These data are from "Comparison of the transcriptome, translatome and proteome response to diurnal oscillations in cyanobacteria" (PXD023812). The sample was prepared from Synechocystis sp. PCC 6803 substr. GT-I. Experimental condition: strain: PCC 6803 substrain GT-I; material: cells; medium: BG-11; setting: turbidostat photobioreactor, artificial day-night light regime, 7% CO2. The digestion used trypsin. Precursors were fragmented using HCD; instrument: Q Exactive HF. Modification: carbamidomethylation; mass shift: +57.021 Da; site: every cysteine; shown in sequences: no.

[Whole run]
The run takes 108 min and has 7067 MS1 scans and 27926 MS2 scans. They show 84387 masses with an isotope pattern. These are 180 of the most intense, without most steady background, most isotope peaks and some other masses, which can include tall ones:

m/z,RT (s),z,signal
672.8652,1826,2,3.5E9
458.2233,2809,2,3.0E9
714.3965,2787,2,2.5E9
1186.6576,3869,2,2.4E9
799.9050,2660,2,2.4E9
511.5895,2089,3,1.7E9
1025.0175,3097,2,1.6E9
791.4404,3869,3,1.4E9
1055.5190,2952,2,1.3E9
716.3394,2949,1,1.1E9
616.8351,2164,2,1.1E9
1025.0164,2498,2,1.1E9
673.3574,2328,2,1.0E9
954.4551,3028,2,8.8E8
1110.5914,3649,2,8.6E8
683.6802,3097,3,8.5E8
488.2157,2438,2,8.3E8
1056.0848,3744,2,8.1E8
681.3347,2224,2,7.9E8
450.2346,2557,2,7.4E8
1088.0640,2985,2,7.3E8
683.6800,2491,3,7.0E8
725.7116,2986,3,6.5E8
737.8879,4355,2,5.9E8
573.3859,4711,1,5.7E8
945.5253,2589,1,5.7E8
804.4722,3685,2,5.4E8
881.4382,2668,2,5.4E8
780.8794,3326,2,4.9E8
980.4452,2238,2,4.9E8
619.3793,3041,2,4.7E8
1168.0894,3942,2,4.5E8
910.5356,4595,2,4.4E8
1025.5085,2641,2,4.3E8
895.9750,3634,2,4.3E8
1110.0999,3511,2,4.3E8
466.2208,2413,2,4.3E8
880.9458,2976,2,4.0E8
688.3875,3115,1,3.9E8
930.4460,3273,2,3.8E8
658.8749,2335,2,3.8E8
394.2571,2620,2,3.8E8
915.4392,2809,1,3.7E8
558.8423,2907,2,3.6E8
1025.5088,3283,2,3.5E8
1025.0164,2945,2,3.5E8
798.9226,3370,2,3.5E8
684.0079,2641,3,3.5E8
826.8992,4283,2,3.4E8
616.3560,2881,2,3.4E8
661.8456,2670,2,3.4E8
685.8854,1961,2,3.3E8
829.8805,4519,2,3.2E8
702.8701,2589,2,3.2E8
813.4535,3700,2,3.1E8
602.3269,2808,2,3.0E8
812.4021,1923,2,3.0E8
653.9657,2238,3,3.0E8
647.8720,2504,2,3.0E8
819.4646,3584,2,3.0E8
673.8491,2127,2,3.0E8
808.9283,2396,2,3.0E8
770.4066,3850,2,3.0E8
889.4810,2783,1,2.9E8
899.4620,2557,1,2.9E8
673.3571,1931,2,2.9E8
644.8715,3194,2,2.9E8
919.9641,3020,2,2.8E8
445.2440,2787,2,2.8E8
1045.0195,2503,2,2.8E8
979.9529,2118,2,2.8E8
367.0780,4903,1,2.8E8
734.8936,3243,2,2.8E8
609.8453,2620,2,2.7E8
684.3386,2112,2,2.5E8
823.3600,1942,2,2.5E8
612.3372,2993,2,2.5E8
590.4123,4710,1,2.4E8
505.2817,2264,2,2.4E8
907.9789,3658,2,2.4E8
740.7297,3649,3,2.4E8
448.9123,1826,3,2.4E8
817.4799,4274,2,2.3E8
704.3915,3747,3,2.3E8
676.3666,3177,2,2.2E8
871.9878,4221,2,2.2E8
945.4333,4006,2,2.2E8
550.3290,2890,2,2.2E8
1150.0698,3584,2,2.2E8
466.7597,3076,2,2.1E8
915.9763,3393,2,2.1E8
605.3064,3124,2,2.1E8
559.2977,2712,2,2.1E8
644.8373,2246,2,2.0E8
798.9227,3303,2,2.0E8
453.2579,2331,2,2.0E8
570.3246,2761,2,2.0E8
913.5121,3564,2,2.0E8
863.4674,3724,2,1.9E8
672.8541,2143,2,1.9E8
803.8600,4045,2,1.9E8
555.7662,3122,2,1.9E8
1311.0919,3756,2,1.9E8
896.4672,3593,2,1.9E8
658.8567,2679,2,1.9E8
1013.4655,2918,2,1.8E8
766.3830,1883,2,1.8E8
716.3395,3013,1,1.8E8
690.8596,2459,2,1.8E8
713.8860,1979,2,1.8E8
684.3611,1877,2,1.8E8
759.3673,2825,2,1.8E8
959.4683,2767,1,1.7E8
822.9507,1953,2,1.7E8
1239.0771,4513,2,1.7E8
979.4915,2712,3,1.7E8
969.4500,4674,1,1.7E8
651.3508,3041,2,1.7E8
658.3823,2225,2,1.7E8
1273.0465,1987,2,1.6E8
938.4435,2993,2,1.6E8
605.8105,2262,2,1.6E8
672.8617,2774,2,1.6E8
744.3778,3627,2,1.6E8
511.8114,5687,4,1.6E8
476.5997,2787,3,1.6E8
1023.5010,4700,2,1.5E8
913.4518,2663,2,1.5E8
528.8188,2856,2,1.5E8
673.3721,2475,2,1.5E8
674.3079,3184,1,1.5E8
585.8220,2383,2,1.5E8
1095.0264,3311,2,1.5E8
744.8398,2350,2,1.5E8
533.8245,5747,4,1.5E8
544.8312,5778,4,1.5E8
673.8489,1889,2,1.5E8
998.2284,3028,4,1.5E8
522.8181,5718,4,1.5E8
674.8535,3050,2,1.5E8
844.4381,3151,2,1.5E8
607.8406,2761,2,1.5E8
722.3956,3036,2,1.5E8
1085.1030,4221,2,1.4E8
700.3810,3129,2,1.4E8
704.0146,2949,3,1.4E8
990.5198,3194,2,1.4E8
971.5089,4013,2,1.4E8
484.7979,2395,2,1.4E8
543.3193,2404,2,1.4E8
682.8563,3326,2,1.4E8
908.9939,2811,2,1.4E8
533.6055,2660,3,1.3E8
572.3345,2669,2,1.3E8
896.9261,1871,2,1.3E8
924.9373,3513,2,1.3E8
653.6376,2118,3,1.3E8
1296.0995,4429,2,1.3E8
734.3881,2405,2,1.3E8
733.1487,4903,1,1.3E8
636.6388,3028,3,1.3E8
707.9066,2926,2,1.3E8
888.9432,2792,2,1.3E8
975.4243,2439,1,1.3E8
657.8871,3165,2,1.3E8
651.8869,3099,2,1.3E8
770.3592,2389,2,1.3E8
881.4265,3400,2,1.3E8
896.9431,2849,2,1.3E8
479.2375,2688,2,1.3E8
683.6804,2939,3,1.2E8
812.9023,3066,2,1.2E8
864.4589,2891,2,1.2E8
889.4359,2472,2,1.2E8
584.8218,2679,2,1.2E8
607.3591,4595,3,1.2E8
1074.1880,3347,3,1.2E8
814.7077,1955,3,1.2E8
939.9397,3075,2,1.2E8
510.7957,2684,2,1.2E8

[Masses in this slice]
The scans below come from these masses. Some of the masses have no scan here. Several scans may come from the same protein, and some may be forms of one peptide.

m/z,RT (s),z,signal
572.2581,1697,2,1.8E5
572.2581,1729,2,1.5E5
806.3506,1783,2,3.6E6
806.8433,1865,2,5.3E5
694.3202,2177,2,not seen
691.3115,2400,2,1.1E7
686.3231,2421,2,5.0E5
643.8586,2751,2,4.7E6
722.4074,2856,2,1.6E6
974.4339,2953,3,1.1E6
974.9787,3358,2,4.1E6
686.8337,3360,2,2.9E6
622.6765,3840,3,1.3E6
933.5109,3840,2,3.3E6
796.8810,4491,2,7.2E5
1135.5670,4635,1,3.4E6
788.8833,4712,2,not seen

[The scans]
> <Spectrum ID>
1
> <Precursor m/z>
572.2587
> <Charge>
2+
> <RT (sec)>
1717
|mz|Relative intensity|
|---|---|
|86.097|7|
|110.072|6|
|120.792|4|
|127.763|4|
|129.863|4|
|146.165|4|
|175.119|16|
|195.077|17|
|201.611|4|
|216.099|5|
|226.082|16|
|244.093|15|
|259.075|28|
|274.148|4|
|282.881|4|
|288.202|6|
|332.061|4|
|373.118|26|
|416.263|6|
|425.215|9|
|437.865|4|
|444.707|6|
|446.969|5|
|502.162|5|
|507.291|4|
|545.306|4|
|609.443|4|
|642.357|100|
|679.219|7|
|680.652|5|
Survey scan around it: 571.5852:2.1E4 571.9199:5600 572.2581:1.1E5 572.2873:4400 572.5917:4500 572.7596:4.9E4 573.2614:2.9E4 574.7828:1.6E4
Candidates:
1. (pyro)-QM(ox)NEPEQIR - 99%
From: Sll0602 protein (sll0602, Q55726)
Annotated peaks:
immonium L/I 86.097
y1+ 175.119
b2-CH4SO+ 195.077
internal NE-CO 216.099
internal NE-H2O 226.082
internal NE 244.093
b2+ 259.075
y2+ 288.202
b3+ 373.118
y3+ 416.263
b4+ 502.162
y4+ 545.306
y5+ 642.357

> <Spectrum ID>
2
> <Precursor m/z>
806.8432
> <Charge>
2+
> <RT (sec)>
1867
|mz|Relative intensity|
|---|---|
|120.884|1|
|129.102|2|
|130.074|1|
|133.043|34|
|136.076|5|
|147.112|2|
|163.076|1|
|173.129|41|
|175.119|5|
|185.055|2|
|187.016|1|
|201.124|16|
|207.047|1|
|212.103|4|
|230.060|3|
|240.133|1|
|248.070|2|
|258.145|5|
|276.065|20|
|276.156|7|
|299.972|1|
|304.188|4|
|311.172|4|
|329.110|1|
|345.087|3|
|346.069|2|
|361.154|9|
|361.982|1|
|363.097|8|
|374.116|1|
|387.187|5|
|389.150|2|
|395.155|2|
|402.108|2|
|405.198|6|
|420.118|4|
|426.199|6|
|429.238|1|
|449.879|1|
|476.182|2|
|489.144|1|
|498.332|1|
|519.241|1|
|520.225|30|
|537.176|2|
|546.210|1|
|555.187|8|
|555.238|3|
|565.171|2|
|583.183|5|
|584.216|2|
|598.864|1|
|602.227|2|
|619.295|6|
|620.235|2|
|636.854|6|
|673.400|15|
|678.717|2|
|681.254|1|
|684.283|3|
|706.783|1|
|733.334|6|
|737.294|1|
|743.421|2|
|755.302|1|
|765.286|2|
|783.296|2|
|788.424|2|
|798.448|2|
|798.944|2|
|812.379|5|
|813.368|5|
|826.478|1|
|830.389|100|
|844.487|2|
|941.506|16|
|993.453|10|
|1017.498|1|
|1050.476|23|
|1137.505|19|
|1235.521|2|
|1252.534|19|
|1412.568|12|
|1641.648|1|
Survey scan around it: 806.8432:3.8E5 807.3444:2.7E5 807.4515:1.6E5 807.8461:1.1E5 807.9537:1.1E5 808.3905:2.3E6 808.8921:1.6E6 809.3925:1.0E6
Candidates:
1. SLCDSGYPNVN(deam)EEK - 99%
From: magnesium chelatase (chlH, P73020)
Annotated peaks:
y1-H2O+ 129.102
immonium C(cam) 133.043
immonium Y 136.076
y1+ 147.112
a2+ 173.129
b2+ 201.124
internal PN 212.103
internal CD-CO 248.070
y2-H2O+ 258.145
internal CD 276.065
y2+ 276.156
internal PNV 311.172
internal CDS-H2O 345.087
b3+ 361.154
internal CDS 363.097
y3-H2O+ 387.187
internal LCD 389.150
y3+ 405.198
internal CDSG 420.118
internal PNVN(deam) 426.199
b4+ 476.182
y4+ 520.225
internal PNVN(deam)E 555.238
b6-H2O+ 602.227
y5+ 619.295
b6+ 620.235
internal PNVN(deam)EE 684.283
y12++ 706.783
y6+ 733.334
a7+ 755.302
b7-H2O+ 765.286
b7+ 783.296
y7-H2O+ 812.379
y7-NH3+ 813.368
y7+ 830.389
y8+ 993.453
y9+ 1050.476
y10+ 1137.505
y11+ 1252.534
y12+ 1412.568

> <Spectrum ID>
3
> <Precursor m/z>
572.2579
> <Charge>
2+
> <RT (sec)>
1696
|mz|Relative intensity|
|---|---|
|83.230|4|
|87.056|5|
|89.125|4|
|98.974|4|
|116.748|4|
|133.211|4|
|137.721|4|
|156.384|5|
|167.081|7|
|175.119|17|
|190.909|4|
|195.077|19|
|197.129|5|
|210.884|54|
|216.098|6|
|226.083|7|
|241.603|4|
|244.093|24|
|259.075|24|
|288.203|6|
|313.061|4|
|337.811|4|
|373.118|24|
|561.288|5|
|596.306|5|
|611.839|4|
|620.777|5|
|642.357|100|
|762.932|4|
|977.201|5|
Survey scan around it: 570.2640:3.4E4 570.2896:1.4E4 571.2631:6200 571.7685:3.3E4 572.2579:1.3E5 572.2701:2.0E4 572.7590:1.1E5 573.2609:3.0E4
Same precursor as scan 1 and at about the same time. The peaks in common include that scan's b2+, b3+, y1+, y2+ and y5+.
Candidates:
1. (pyro)-QM(ox)NEPEQIR - 99%
From: Sll0602 protein (sll0602, Q55726)
Annotated peaks:
immonium N 87.056
y1+ 175.119
b2-CH4SO+ 195.077
internal NE-CO 216.098
internal NE-H2O 226.083
internal NE 244.093
b2+ 259.075
y2+ 288.203
b3+ 373.118
y5+ 642.357

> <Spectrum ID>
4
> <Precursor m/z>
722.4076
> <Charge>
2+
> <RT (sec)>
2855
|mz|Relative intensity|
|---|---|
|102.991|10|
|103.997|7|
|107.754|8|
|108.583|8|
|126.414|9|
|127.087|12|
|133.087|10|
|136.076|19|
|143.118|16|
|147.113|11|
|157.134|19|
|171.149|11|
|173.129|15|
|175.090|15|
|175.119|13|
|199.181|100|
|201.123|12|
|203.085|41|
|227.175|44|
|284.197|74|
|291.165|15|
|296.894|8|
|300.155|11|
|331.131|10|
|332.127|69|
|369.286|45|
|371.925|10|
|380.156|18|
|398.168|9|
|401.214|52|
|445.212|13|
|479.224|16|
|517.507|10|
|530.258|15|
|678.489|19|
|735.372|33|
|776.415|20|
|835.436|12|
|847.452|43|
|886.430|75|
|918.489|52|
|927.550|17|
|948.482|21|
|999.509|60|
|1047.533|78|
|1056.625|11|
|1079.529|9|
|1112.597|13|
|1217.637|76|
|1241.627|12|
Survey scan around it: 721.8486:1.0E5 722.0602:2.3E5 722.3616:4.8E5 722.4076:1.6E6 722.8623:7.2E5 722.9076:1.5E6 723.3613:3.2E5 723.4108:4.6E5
Candidates:
1. LIGIEAAGESIVSGK - 99%
From: Tryptophan synthase beta chain (trpB, Q59992)
Annotated peaks:
y1+ 147.113
a2+ 199.181
b2+ 227.175
b3+ 284.197
y3+ 291.165
internal GIE 300.155
y8+ 776.415
y9+ 847.452
y10+ 918.489
y11+ 1047.533
y13+ 1217.637

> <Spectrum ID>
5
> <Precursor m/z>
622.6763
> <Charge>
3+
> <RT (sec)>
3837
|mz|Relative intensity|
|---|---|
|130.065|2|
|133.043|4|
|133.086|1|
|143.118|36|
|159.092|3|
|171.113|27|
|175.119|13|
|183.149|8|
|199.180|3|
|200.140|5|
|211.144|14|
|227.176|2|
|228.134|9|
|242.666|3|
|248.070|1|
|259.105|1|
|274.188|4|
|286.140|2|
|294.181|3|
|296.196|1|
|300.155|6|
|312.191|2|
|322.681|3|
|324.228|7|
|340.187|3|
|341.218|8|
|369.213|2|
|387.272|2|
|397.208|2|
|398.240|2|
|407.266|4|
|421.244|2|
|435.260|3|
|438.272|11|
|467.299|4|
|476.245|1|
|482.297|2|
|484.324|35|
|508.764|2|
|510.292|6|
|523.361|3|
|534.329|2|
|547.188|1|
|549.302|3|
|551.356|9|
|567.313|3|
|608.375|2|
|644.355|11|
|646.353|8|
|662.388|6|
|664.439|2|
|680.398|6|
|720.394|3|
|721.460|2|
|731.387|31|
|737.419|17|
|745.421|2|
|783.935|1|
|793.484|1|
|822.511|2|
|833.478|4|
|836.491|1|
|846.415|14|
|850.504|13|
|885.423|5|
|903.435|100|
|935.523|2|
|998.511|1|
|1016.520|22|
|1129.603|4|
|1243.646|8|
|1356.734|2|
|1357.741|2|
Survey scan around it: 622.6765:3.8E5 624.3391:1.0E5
Candidates:
1. AVEPLINLLGDSCPLVR - 99%
From: Slr1098 protein (slr1098, P72742)
Annotated peaks:
immonium C(cam) 133.043
a2+ 143.118
b2+ 171.113
y1+ 175.119
internal PL-CO 183.149
internal LI-CO 199.180
internal IN-CO 200.140
internal PL 211.144
internal LI 227.176
internal IN 228.134
y4++ 242.666
internal SC 248.070
y2+ 274.188
internal LGD 286.140
b3+ 300.155
y5++ 322.681
internal PLI 324.228
internal EPL 340.187
internal LIN 341.218
a4+ 369.213
y3+ 387.272
b4+ 397.208
internal NLLG 398.240
internal PLIN 438.272
y4-NH3+ 467.299
a5+ 482.297
y4+ 484.324
y9++ 508.764
b5+ 510.292
internal PLINL 551.356
y5+ 644.355
internal PLINLL 664.439
b7-NH3+ 720.394
y6+ 731.387
b7+ 737.419
y14++ 783.935
a8+ 822.511
b8-NH3+ 833.478
y7+ 846.415
b8+ 850.504
y8-H2O+ 885.423
y8+ 903.435
y9-H2O+ 998.511
y9+ 1016.520
y10+ 1129.603
y11+ 1243.646
y12+ 1356.734
y12+ isotope 1357.741

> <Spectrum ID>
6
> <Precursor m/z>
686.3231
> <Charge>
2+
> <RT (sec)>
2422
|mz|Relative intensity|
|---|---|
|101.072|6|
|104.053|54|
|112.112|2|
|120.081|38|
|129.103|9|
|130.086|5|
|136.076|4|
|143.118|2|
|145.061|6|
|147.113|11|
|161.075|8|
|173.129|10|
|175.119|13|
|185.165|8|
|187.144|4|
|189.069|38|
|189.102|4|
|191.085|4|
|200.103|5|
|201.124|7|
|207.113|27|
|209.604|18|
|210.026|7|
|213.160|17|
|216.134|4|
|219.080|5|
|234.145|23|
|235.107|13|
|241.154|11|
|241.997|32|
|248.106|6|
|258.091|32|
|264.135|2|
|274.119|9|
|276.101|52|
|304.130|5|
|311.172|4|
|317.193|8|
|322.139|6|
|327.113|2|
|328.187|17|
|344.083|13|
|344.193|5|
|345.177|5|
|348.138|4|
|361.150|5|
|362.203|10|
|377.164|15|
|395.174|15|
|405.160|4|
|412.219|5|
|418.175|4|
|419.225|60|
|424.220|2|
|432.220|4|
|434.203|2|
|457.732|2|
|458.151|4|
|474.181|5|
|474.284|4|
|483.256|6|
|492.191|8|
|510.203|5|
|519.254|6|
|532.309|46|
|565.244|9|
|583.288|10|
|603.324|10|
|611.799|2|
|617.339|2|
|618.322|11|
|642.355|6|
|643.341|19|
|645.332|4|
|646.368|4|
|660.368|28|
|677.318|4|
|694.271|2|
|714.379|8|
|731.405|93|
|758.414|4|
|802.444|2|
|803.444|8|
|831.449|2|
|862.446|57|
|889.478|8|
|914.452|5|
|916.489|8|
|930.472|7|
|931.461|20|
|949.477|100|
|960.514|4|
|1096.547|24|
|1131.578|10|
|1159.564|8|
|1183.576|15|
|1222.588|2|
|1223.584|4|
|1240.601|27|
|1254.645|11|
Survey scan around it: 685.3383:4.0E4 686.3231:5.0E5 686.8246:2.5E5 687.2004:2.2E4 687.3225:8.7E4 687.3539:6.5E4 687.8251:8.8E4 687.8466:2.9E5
Candidates:
1. MGSFSMAQLGQSK - 99%
From: magnesium chelatase (chlH, P73020)
Annotated peaks:
immonium Q 101.072
immonium M 104.053
immonium F 120.081
y1-H2O+ 129.103
y1-NH3+ 130.086
internal GS 145.061
y1+ 147.113
a2+ 161.075
b2+ 189.069
internal SM-CO 191.085
internal AQ 200.103
internal SF-CO 207.113
y2-H2O+ 216.134
internal SM 219.080
y2+ 234.145
internal SF 235.107
a3+ 248.106
b3-H2O+ 258.091
b3+ 276.101
internal SFS-H2O 304.130
internal SFS 322.139
y3-H2O+ 344.193
y3-NH3+ 345.177
y3+ 362.203
b4-H2O+ 405.160
internal SMAQ 418.175
y4+ 419.225
b5-H2O+ 492.191
b5+ 510.203
y5+ 532.309
y11-H2O++ 583.288
y12-H2O++ 611.799
y6-H2O+ 642.355
y6-NH3+ 643.341
y6+ 660.368
prec-H2O++ 677.318
b7-H2O+ 694.271
y7-NH3+ 714.379
y7+ 731.405
y8+ 862.446
y9-H2O+ 931.461
y9+ 949.477
y10+ 1096.547
y11+ 1183.576
y12-H2O+ 1222.588
y12-NH3+ 1223.584
y12+ 1240.601

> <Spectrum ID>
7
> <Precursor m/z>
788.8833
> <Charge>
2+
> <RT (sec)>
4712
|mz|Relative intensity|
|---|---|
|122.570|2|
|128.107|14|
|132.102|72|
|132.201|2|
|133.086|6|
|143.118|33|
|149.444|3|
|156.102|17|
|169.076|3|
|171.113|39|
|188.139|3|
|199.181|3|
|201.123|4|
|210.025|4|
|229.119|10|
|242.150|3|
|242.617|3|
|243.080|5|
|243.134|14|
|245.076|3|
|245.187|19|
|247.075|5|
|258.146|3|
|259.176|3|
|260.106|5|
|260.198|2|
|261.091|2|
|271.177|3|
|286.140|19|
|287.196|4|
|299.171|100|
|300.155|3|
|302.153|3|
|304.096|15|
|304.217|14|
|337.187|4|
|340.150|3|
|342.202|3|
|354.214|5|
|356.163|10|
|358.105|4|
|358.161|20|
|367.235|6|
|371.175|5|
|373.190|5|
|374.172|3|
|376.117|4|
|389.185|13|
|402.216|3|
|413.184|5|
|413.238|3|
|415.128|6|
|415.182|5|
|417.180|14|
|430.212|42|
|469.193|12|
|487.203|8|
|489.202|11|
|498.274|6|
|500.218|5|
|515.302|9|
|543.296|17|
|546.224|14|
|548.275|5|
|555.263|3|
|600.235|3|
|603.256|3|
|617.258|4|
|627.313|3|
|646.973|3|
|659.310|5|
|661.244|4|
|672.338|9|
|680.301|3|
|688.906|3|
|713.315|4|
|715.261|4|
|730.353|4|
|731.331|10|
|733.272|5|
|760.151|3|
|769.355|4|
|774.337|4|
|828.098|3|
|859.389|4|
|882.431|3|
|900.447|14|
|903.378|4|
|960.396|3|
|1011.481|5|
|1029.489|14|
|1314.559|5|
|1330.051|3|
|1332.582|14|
Candidates:
1. GLQMIEDLEMDGLI - 99%
From: Slr1098 protein (slr1098, P72742)
Annotated peaks:
y1+ 132.102
a2+ 143.118
b2+ 171.113
internal DL-CO 201.123
internal DL 229.119
internal LQ 242.150
internal EM-H2O 243.080
internal IE 243.134
internal ED 245.076
y2+ 245.187
internal MD 247.075
internal QM 260.106
internal EM 261.091
a3+ 271.177
internal DGL 286.140
b3+ 299.171
internal MDG 304.096
internal IED-H2O 340.150
internal MIE-H2O 356.163
internal EMD-H2O 358.105
internal IED 358.161
internal LQM 373.190
internal MIE 374.172
internal EMD 376.117
a4+ 402.216
b4-NH3+ 413.184
internal MDGL 417.180
b4+ 430.212
internal EDLE 487.203
internal MIED 489.202
a5+ 515.302
b5+ 543.296
y5+ 548.275
y6-H2O+ 659.310
b6+ 672.338
b7-H2O+ 769.355
b8-H2O+ 882.431
b8+ 900.447
b9-H2O+ 1011.481
b9+ 1029.489
b12-H2O+ 1314.559
b12+ 1332.582

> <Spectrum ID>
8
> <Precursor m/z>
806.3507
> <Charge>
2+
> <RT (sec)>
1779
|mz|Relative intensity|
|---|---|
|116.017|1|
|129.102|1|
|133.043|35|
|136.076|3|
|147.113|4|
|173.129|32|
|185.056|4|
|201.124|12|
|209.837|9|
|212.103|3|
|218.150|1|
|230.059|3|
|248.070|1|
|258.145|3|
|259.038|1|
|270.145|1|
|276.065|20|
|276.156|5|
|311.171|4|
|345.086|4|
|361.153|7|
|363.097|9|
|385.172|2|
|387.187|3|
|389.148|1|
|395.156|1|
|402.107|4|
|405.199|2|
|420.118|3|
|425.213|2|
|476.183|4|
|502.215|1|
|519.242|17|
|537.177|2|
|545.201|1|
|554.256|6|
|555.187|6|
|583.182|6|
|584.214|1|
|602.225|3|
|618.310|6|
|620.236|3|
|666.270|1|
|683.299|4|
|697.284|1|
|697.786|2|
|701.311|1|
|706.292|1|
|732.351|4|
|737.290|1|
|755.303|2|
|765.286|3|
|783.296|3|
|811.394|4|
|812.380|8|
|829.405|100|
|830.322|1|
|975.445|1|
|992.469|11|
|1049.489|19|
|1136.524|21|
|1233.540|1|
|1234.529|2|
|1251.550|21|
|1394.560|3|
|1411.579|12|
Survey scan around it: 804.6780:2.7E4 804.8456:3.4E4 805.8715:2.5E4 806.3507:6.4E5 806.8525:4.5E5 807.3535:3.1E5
Compared with scan 2, the neutral mass is about 0.99 Da lighter. Recurring here: that scan's b2+, b3+, b4+, b6+, b7+, y1+, y2+ and y3+. Shifted by that mass: scan 2's y4+ to 519.242, y5+ to 618.310, y6+ to 732.351, y7+ to 829.405, y8+ to 992.469.
Candidates:
1. SLCDSGYPNVNEEK - 99%
From: magnesium chelatase (chlH, P73020)
Annotated peaks:
y1-H2O+ 129.102
immonium C(cam) 133.043
immonium Y 136.076
y1+ 147.113
a2+ 173.129
b2+ 201.124
internal PN 212.103
internal CD-CO 248.070
y2-H2O+ 258.145
internal CD 276.065
y2+ 276.156
internal PNV 311.171
internal CDS-H2O 345.086
b3+ 361.153
internal CDS 363.097
y3-H2O+ 387.187
internal LCD 389.148
y3+ 405.199
internal CDSG 420.118
internal PNVN 425.213
b4+ 476.183
y4-NH3+ 502.215
y4+ 519.242
b5-H2O+ 545.201
internal PNVNE 554.256
b6-H2O+ 602.225
y5+ 618.310
b6+ 620.236
internal PNVNEE 683.299
y12-H2O++ 697.284
y12-NH3++ 697.786
y12++ 706.292
y6+ 732.351
a7+ 755.303
b7-H2O+ 765.286
b7+ 783.296
y7-H2O+ 811.394
y7-NH3+ 812.380
y7+ 829.405
y8-NH3+ 975.445
y8+ 992.469
y9+ 1049.489
y10+ 1136.524
y11-H2O+ 1233.540
y11-NH3+ 1234.529
y11+ 1251.550
y12-NH3+ 1394.560
y12+ 1411.579

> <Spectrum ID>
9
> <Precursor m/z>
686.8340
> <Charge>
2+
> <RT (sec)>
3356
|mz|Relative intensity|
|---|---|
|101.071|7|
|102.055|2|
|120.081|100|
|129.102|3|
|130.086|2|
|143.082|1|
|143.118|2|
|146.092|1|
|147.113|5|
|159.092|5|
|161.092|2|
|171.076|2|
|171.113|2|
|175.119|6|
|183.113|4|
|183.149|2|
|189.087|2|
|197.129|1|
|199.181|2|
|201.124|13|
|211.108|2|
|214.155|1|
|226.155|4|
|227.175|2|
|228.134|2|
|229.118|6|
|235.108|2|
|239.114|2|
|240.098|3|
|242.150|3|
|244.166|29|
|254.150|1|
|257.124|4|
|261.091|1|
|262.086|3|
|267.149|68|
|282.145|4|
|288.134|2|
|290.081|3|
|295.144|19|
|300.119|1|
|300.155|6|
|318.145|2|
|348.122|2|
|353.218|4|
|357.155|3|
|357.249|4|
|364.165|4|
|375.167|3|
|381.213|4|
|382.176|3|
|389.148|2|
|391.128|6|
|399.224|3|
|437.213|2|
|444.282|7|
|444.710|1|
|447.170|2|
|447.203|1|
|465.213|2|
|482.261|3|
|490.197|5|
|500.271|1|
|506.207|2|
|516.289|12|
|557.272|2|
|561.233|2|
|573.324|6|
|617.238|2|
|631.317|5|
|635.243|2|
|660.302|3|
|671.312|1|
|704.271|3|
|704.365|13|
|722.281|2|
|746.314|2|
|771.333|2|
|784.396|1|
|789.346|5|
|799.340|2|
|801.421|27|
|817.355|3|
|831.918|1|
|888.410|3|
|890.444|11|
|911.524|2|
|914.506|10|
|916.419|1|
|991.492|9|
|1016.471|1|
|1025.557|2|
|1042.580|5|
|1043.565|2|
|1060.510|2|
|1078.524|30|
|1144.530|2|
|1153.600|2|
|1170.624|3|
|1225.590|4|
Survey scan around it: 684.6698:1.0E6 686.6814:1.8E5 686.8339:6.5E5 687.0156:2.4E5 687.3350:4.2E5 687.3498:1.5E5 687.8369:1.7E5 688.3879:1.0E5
Candidates:
1. FFSTWMESLPK - 99%
From: Phasin PhaP (phaP, P73545)
Annotated peaks:
immonium E 102.055
immonium F 120.081
y1-H2O+ 129.102
y1-NH3+ 130.086
y1+ 147.113
immonium W 159.092
internal ST-CO 161.092
internal ST-H2O 171.076
internal SL-H2O 183.113
internal ST 189.087
internal SL 201.124
y2-H2O+ 226.155
internal FS 235.108
y2+ 244.166
internal ME 261.091
a2+ 267.149
internal TW 288.134
b2+ 295.144
internal MES 348.122
internal STW-H2O 357.155
y3+ 357.249
b3-H2O+ 364.165
internal STW 375.167
b3+ 382.176
y7-NH3++ 437.213
y4+ 444.282
internal WME 447.170
b4-H2O+ 465.213
internal STWM 506.207
y5+ 573.324
y6+ 704.365
y7+ 890.444
y8+ 991.492
y9-H2O+ 1060.510
y9+ 1078.524
y10+ 1225.590

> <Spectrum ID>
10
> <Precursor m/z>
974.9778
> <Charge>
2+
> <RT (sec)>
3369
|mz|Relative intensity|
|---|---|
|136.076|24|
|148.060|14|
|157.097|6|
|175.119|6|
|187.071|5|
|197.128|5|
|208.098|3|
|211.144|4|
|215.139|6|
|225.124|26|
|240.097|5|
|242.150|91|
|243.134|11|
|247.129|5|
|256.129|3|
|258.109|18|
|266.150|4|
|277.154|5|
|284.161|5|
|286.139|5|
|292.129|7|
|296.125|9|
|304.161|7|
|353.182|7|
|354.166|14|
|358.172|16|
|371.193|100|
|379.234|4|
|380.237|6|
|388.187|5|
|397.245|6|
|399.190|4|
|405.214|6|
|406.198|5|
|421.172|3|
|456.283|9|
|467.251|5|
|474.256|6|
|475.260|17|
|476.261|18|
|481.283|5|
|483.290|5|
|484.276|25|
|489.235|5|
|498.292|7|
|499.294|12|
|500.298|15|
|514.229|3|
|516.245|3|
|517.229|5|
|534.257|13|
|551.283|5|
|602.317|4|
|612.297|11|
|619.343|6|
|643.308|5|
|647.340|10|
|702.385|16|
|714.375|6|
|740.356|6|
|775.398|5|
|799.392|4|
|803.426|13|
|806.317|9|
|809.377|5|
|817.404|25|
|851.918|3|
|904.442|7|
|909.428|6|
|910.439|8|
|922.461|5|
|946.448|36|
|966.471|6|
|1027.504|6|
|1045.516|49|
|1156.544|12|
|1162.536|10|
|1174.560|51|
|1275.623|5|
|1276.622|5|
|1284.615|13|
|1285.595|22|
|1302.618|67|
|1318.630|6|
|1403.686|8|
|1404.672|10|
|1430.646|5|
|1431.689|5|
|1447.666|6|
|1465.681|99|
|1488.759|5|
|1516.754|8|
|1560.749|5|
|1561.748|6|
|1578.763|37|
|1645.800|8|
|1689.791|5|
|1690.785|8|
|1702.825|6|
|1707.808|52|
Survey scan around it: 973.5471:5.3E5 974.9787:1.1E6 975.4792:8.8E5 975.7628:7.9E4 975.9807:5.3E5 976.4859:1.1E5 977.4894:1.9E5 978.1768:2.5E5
Candidates:
1. LQELYQEVEDRIEGVE - 99%
From: magnesium chelatase (chlH, P73020)
Annotated peaks:
immonium Y 136.076
y1+ 148.060
internal GV 157.097
internal EG 187.071
internal EL-CO 215.139
b2-NH3+ 225.124
internal QE-H2O 240.097
b2+ 242.150
internal EL 243.134
y2+ 247.129
internal QE 258.109
internal LY 277.154
y3-H2O+ 286.139
internal YQ 292.129
b3-H2O+ 353.182
b3-NH3+ 354.166
b3+ 371.193
internal ELY-H2O 388.187
internal LYQ 405.214
internal ELY 406.198
internal YQE 421.172
a4+ 456.283
b4-NH3+ 467.251
b4+ 484.276
internal QELY 534.257
a5+ 619.343
b5+ 647.340
y6+ 702.385
b6+ 775.398
y7-H2O+ 799.392
y7+ 817.404
b14++ 851.918
b7+ 904.442
y15-H2O++ 909.428
y8+ 946.448
prec-NH3++ 966.471
y9-H2O+ 1027.504
y9+ 1045.516
y10-H2O+ 1156.544
y10+ 1174.560
y11-H2O+ 1284.615
y11-NH3+ 1285.595
y11+ 1302.618
b11+ 1403.686
y12-H2O+ 1447.666
y12+ 1465.681
a12+ 1488.759
b12+ 1516.754
y13-H2O+ 1560.749
y13-NH3+ 1561.748
y13+ 1578.763
b13+ 1645.800
y14-H2O+ 1689.791
y14-NH3+ 1690.785
b14+ 1702.825
y14+ 1707.808

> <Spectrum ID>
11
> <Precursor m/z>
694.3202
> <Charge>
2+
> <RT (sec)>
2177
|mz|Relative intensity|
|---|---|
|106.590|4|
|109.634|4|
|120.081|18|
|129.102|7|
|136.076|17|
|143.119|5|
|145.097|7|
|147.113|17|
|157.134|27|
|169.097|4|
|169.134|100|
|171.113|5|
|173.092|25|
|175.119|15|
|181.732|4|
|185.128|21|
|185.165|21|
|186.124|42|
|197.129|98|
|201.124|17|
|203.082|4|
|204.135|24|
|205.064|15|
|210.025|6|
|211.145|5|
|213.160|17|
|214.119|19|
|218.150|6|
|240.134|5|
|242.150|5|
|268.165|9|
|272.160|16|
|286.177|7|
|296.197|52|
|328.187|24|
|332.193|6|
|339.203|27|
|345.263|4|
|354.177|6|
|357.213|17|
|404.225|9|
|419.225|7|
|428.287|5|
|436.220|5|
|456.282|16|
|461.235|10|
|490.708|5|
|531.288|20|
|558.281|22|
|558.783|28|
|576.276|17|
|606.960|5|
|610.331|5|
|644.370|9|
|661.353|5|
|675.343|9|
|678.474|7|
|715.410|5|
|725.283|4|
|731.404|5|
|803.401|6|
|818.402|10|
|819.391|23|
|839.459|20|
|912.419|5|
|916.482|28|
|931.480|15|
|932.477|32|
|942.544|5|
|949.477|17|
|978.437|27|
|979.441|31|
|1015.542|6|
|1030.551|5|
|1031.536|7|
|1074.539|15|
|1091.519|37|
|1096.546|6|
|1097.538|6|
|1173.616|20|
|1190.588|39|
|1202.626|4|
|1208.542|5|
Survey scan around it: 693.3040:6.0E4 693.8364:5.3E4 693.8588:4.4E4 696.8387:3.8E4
Compared with scan 6, the neutral mass is about 15.99 Da heavier. Shared peaks include scan 6's y1+, y4+, y7+, y9+ and y10+. Shifted by that mass: scan 6's b2+ to 205.064.
Candidates:
1. M(ox)GSFSMAQLGQSK - 90%
From: magnesium chelatase (chlH, P73020)
Annotated peaks:
immonium F 120.081
y1-H2O+ 129.102
y1+ 147.113
b2+ 205.064
y4+ 419.225
y7+ 731.404
y9+ 949.477
y10+ 1096.546

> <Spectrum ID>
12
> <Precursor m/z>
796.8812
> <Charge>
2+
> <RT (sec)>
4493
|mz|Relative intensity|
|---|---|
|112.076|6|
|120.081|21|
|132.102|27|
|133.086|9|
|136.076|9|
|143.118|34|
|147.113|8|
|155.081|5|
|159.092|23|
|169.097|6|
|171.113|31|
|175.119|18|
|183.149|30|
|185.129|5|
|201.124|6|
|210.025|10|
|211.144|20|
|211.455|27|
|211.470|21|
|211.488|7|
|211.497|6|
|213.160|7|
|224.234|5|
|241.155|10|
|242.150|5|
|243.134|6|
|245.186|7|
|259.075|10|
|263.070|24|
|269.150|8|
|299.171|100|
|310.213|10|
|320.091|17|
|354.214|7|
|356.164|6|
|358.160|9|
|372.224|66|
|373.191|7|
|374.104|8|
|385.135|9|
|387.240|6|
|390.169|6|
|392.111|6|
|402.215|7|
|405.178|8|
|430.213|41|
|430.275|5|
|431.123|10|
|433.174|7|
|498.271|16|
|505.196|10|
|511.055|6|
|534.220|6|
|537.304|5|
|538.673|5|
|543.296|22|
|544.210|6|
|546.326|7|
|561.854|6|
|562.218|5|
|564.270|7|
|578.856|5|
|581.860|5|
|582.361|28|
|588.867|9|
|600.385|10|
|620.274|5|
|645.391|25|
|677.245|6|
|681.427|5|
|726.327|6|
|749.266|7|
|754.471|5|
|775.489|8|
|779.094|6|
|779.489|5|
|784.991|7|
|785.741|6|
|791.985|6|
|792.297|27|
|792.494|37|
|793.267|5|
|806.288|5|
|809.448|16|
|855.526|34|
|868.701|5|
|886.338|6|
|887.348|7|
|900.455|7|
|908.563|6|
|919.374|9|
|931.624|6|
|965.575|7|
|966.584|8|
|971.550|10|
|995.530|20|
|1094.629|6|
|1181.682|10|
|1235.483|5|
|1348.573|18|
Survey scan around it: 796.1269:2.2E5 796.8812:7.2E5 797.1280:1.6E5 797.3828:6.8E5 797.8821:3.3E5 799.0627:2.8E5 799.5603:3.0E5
Compared with scan 7, the neutral mass is about 16.00 Da heavier. Recurring here: that scan's b2+, b3+, b4+, b5+, b8+, y1+ and y2+. Moved by the same mass: scan 7's b12+ to 1348.573, y5+ to 564.270.
Candidates:
1. GLQMIEDLEM(ox)DGLI - 99%
From: Slr1098 protein (slr1098, P72742)
Annotated peaks:
y1+ 132.102
a2+ 143.118
b2+ 171.113
y2+ 245.186
b3+ 299.171
internal M(ox)DG 320.091
internal IED 358.160
internal LQM 373.191
internal EM(ox)D-H2O 374.104
internal LEM(ox) 390.169
internal EM(ox)D 392.111
a4+ 402.215
b4+ 430.213
internal M(ox)DGL 433.174
internal DLEM(ox) 505.196
b5+ 543.296
y5+ 564.270
b8+ 900.455
b12+ 1348.573

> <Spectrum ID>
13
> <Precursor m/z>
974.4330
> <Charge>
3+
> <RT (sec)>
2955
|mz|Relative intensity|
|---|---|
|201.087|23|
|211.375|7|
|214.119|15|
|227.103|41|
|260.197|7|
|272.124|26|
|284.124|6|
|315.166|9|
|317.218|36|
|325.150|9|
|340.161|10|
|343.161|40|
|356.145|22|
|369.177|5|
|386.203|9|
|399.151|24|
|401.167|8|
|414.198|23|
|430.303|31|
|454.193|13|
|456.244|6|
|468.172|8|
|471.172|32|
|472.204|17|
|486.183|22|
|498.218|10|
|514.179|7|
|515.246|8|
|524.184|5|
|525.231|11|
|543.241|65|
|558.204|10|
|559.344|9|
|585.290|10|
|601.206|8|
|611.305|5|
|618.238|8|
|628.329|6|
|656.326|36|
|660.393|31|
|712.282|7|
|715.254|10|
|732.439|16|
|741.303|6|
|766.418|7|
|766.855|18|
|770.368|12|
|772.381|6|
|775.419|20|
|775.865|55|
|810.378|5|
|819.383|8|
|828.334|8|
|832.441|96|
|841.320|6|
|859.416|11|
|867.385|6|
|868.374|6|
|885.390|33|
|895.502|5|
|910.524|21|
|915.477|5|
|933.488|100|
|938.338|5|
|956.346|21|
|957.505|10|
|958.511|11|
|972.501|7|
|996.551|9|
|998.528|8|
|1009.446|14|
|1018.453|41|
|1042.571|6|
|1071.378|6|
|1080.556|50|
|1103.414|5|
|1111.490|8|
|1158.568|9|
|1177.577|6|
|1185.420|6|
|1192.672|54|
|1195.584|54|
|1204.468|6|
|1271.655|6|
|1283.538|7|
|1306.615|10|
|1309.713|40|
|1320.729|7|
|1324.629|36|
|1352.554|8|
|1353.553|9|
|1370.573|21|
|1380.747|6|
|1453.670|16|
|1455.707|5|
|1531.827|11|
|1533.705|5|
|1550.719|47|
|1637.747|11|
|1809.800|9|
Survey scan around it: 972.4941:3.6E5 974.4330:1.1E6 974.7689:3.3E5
Candidates:
1. AAAEAEINDPEGDSPEEDFTGDTELGLK via the M+1 peak - 99%
From: Sll0602 protein (sll0602, Q55726)
Annotated peaks:
internal AE 201.087
b3+ 214.119
internal PE 227.103
y2+ 260.197
internal AAE 272.124
internal PEG 284.124
a4+ 315.166
y3+ 317.218
b4-H2O+ 325.150
b4+ 343.161
internal PEE 356.145
a5+ 386.203
internal DPEG 399.151
internal AEAE 401.167
b5+ 414.198
y4+ 430.303
internal PEED 471.172
internal EIND 472.204
internal PEGDS 486.183
a6+ 515.246
b6-H2O+ 525.231
b6+ 543.241
y5+ 559.344
internal PEEDF 618.238
a7+ 628.329
b7+ 656.326
y6+ 660.393
y14-H2O++ 766.855
b8+ 770.368
y7+ 775.419
y14++ 775.865
y15-H2O++ 810.378
y15++ 819.383
y8+ 832.441
b9-H2O+ 867.385
b9-NH3+ 868.374
b9+ 885.390
y9-H2O+ 915.477
y9+ 933.488
y19-H2O++ 1009.446
y19++ 1018.453
y10+ 1080.556
b11+ 1111.490
y11-H2O+ 1177.577
y11+ 1195.584
b13+ 1283.538
y12-H2O+ 1306.615
y12+ 1324.629
b14-H2O+ 1352.554
b14-NH3+ 1353.553
b14+ 1370.573
y13+ 1453.670
y14-NH3+ 1533.705
y14+ 1550.719
y15+ 1637.747
y17+ 1809.800

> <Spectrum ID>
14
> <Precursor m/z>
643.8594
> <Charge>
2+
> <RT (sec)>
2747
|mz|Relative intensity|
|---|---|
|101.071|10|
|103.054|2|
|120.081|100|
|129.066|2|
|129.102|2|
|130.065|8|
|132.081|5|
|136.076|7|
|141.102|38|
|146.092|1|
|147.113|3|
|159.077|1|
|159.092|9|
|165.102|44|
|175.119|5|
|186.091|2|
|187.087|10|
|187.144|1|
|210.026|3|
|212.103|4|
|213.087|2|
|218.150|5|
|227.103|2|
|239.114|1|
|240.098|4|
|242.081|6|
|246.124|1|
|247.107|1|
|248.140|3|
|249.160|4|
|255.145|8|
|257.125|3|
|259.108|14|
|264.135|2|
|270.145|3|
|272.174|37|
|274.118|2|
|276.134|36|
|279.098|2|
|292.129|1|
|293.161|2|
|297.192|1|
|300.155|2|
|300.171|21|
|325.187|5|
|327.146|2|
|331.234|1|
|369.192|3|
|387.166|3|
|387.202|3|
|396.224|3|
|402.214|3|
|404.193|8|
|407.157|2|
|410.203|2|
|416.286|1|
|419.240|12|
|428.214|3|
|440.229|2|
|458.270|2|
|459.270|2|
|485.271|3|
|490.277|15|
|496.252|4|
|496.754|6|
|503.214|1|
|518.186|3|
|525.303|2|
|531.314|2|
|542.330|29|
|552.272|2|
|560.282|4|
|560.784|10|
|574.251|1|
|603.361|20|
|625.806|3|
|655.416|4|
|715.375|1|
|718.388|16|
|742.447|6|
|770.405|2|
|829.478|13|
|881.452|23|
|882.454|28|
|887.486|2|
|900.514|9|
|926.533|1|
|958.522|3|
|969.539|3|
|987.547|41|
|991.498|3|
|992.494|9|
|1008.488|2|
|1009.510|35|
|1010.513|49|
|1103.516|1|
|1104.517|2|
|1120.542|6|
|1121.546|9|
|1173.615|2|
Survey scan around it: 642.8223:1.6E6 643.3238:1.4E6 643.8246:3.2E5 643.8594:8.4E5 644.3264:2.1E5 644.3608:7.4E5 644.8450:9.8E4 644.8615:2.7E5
Candidates:
1. LWSASSLPNIAK - 99%
From: Slr1098 protein (slr1098, P72742)
Annotated peaks:
y1-H2O+ 129.102
y1+ 147.113
immonium W 159.092
y2+ 218.150
a2+ 272.174
b2+ 300.171
internal LPN 325.187
y3+ 331.234
b3-H2O+ 369.192
b3+ 387.202
internal PNIA 396.224
b4-H2O+ 440.229
y10-H2O++ 485.271
y5-NH3+ 525.303
y5+ 542.330
y6+ 655.416
y7+ 742.447
y8+ 829.478
y9+ 900.514
y10-H2O+ 969.539
y10+ 987.547
Looks chimeric with: FQQYDLAFPR [z=2] - y1+ 175.119, b2+ 276.134, b3+ 404.193, y3+ 419.240, y4+ 490.277, y5+ 603.361, y6+ 718.388, y7+ 881.452, y8+ 1009.510

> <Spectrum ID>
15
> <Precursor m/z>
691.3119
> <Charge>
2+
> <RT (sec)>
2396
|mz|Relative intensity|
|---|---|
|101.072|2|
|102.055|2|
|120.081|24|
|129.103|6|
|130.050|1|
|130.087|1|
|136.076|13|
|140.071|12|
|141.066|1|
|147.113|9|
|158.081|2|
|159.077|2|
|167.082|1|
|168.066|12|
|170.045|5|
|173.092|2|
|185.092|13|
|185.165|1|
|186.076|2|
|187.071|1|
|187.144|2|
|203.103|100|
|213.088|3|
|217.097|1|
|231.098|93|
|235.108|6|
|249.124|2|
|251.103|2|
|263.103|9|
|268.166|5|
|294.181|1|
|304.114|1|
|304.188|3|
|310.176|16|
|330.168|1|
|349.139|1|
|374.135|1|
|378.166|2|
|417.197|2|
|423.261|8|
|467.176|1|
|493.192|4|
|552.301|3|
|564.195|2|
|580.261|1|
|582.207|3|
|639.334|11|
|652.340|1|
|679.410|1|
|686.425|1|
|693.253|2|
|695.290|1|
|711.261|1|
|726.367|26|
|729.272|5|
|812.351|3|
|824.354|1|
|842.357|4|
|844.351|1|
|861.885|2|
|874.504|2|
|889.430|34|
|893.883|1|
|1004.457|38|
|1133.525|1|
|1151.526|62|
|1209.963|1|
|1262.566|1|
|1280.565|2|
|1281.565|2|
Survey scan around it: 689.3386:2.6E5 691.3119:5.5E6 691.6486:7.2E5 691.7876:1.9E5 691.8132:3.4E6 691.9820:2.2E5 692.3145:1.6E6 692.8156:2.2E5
Candidates:
1. TEFDYSSEIYK - 99%
From: Aldehyde decarbonylase (sll0208, Q55688)
Annotated peaks:
immonium E 102.055
immonium F 120.081
y1-H2O+ 129.103
y1-NH3+ 130.087
immonium Y 136.076
y1+ 147.113
a2+ 203.103
b2-H2O+ 213.088
b2+ 231.098
internal FD-CO 235.108
internal YS 251.103
internal FD 263.103
internal SSE 304.114
y2+ 310.176
internal SEI 330.168
b3+ 378.166
internal SSEI 417.197
y3+ 423.261
internal YSSE 467.176
b4+ 493.192
y4+ 552.301
y5+ 639.334
y6+ 726.367
y7+ 889.430
y8+ 1004.457
y9-H2O+ 1133.525
y9+ 1151.526
y10-H2O+ 1262.566
y10+ 1280.565
y10+ isotope 1281.565

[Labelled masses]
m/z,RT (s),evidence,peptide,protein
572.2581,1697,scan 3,(pyro)-QM(ox)NEPEQIR,Sll0602 protein (Q55726)
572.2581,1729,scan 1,(pyro)-QM(ox)NEPEQIR,Sll0602 protein (Q55726)
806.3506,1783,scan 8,SLCDSGYPNVNEEK,chlH
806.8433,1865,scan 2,SLCDSGYPNVN(deam)EEK,chlH
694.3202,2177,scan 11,M(ox)GSFSMAQLGQSK,chlH
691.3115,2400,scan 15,TEFDYSSEIYK,sll0208
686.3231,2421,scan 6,MGSFSMAQLGQSK,chlH
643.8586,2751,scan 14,LWSASSLPNIAK,Slr1098 protein (P72742)
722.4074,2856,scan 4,LIGIEAAGESIVSGK,trpB
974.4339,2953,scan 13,AAAEAEINDPEGDSPEEDFTGDTELGLK via the M+1 peak,Sll0602 protein (Q55726)
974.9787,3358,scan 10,LQELYQEVEDRIEGVE,chlH
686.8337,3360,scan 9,FFSTWMESLPK,phaP
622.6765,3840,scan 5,AVEPLINLLGDSCPLVR,Slr1098 protein (P72742)
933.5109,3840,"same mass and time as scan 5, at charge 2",AVEPLINLLGDSCPLVR,Slr1098 protein (P72742)
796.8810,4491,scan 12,GLQMIEDLEM(ox)DGLI,Slr1098 protein (P72742)
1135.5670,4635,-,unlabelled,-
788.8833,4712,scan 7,GLQMIEDLEMDGLI,Slr1098 protein (P72742)

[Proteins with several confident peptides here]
- Scans 1, 3 and 13: 2 peptides of Sll0602 protein (sll0602, Q55726). These scans cover residues 330-338 and 535-562 of its 691 residues.
- Scans 2, 6, 8, 10 and 11: 3 peptides of magnesium chelatase (chlH, P73020). These scans cover residues 126-138, 873-886 and 1316-1331 of its 1331 residues.
- Scans 5, 7, 12 and 14: 3 peptides of Slr1098 protein (slr1098, P72742). These scans cover residues 67-83, 147-158 and 239-252 of its 252 residues.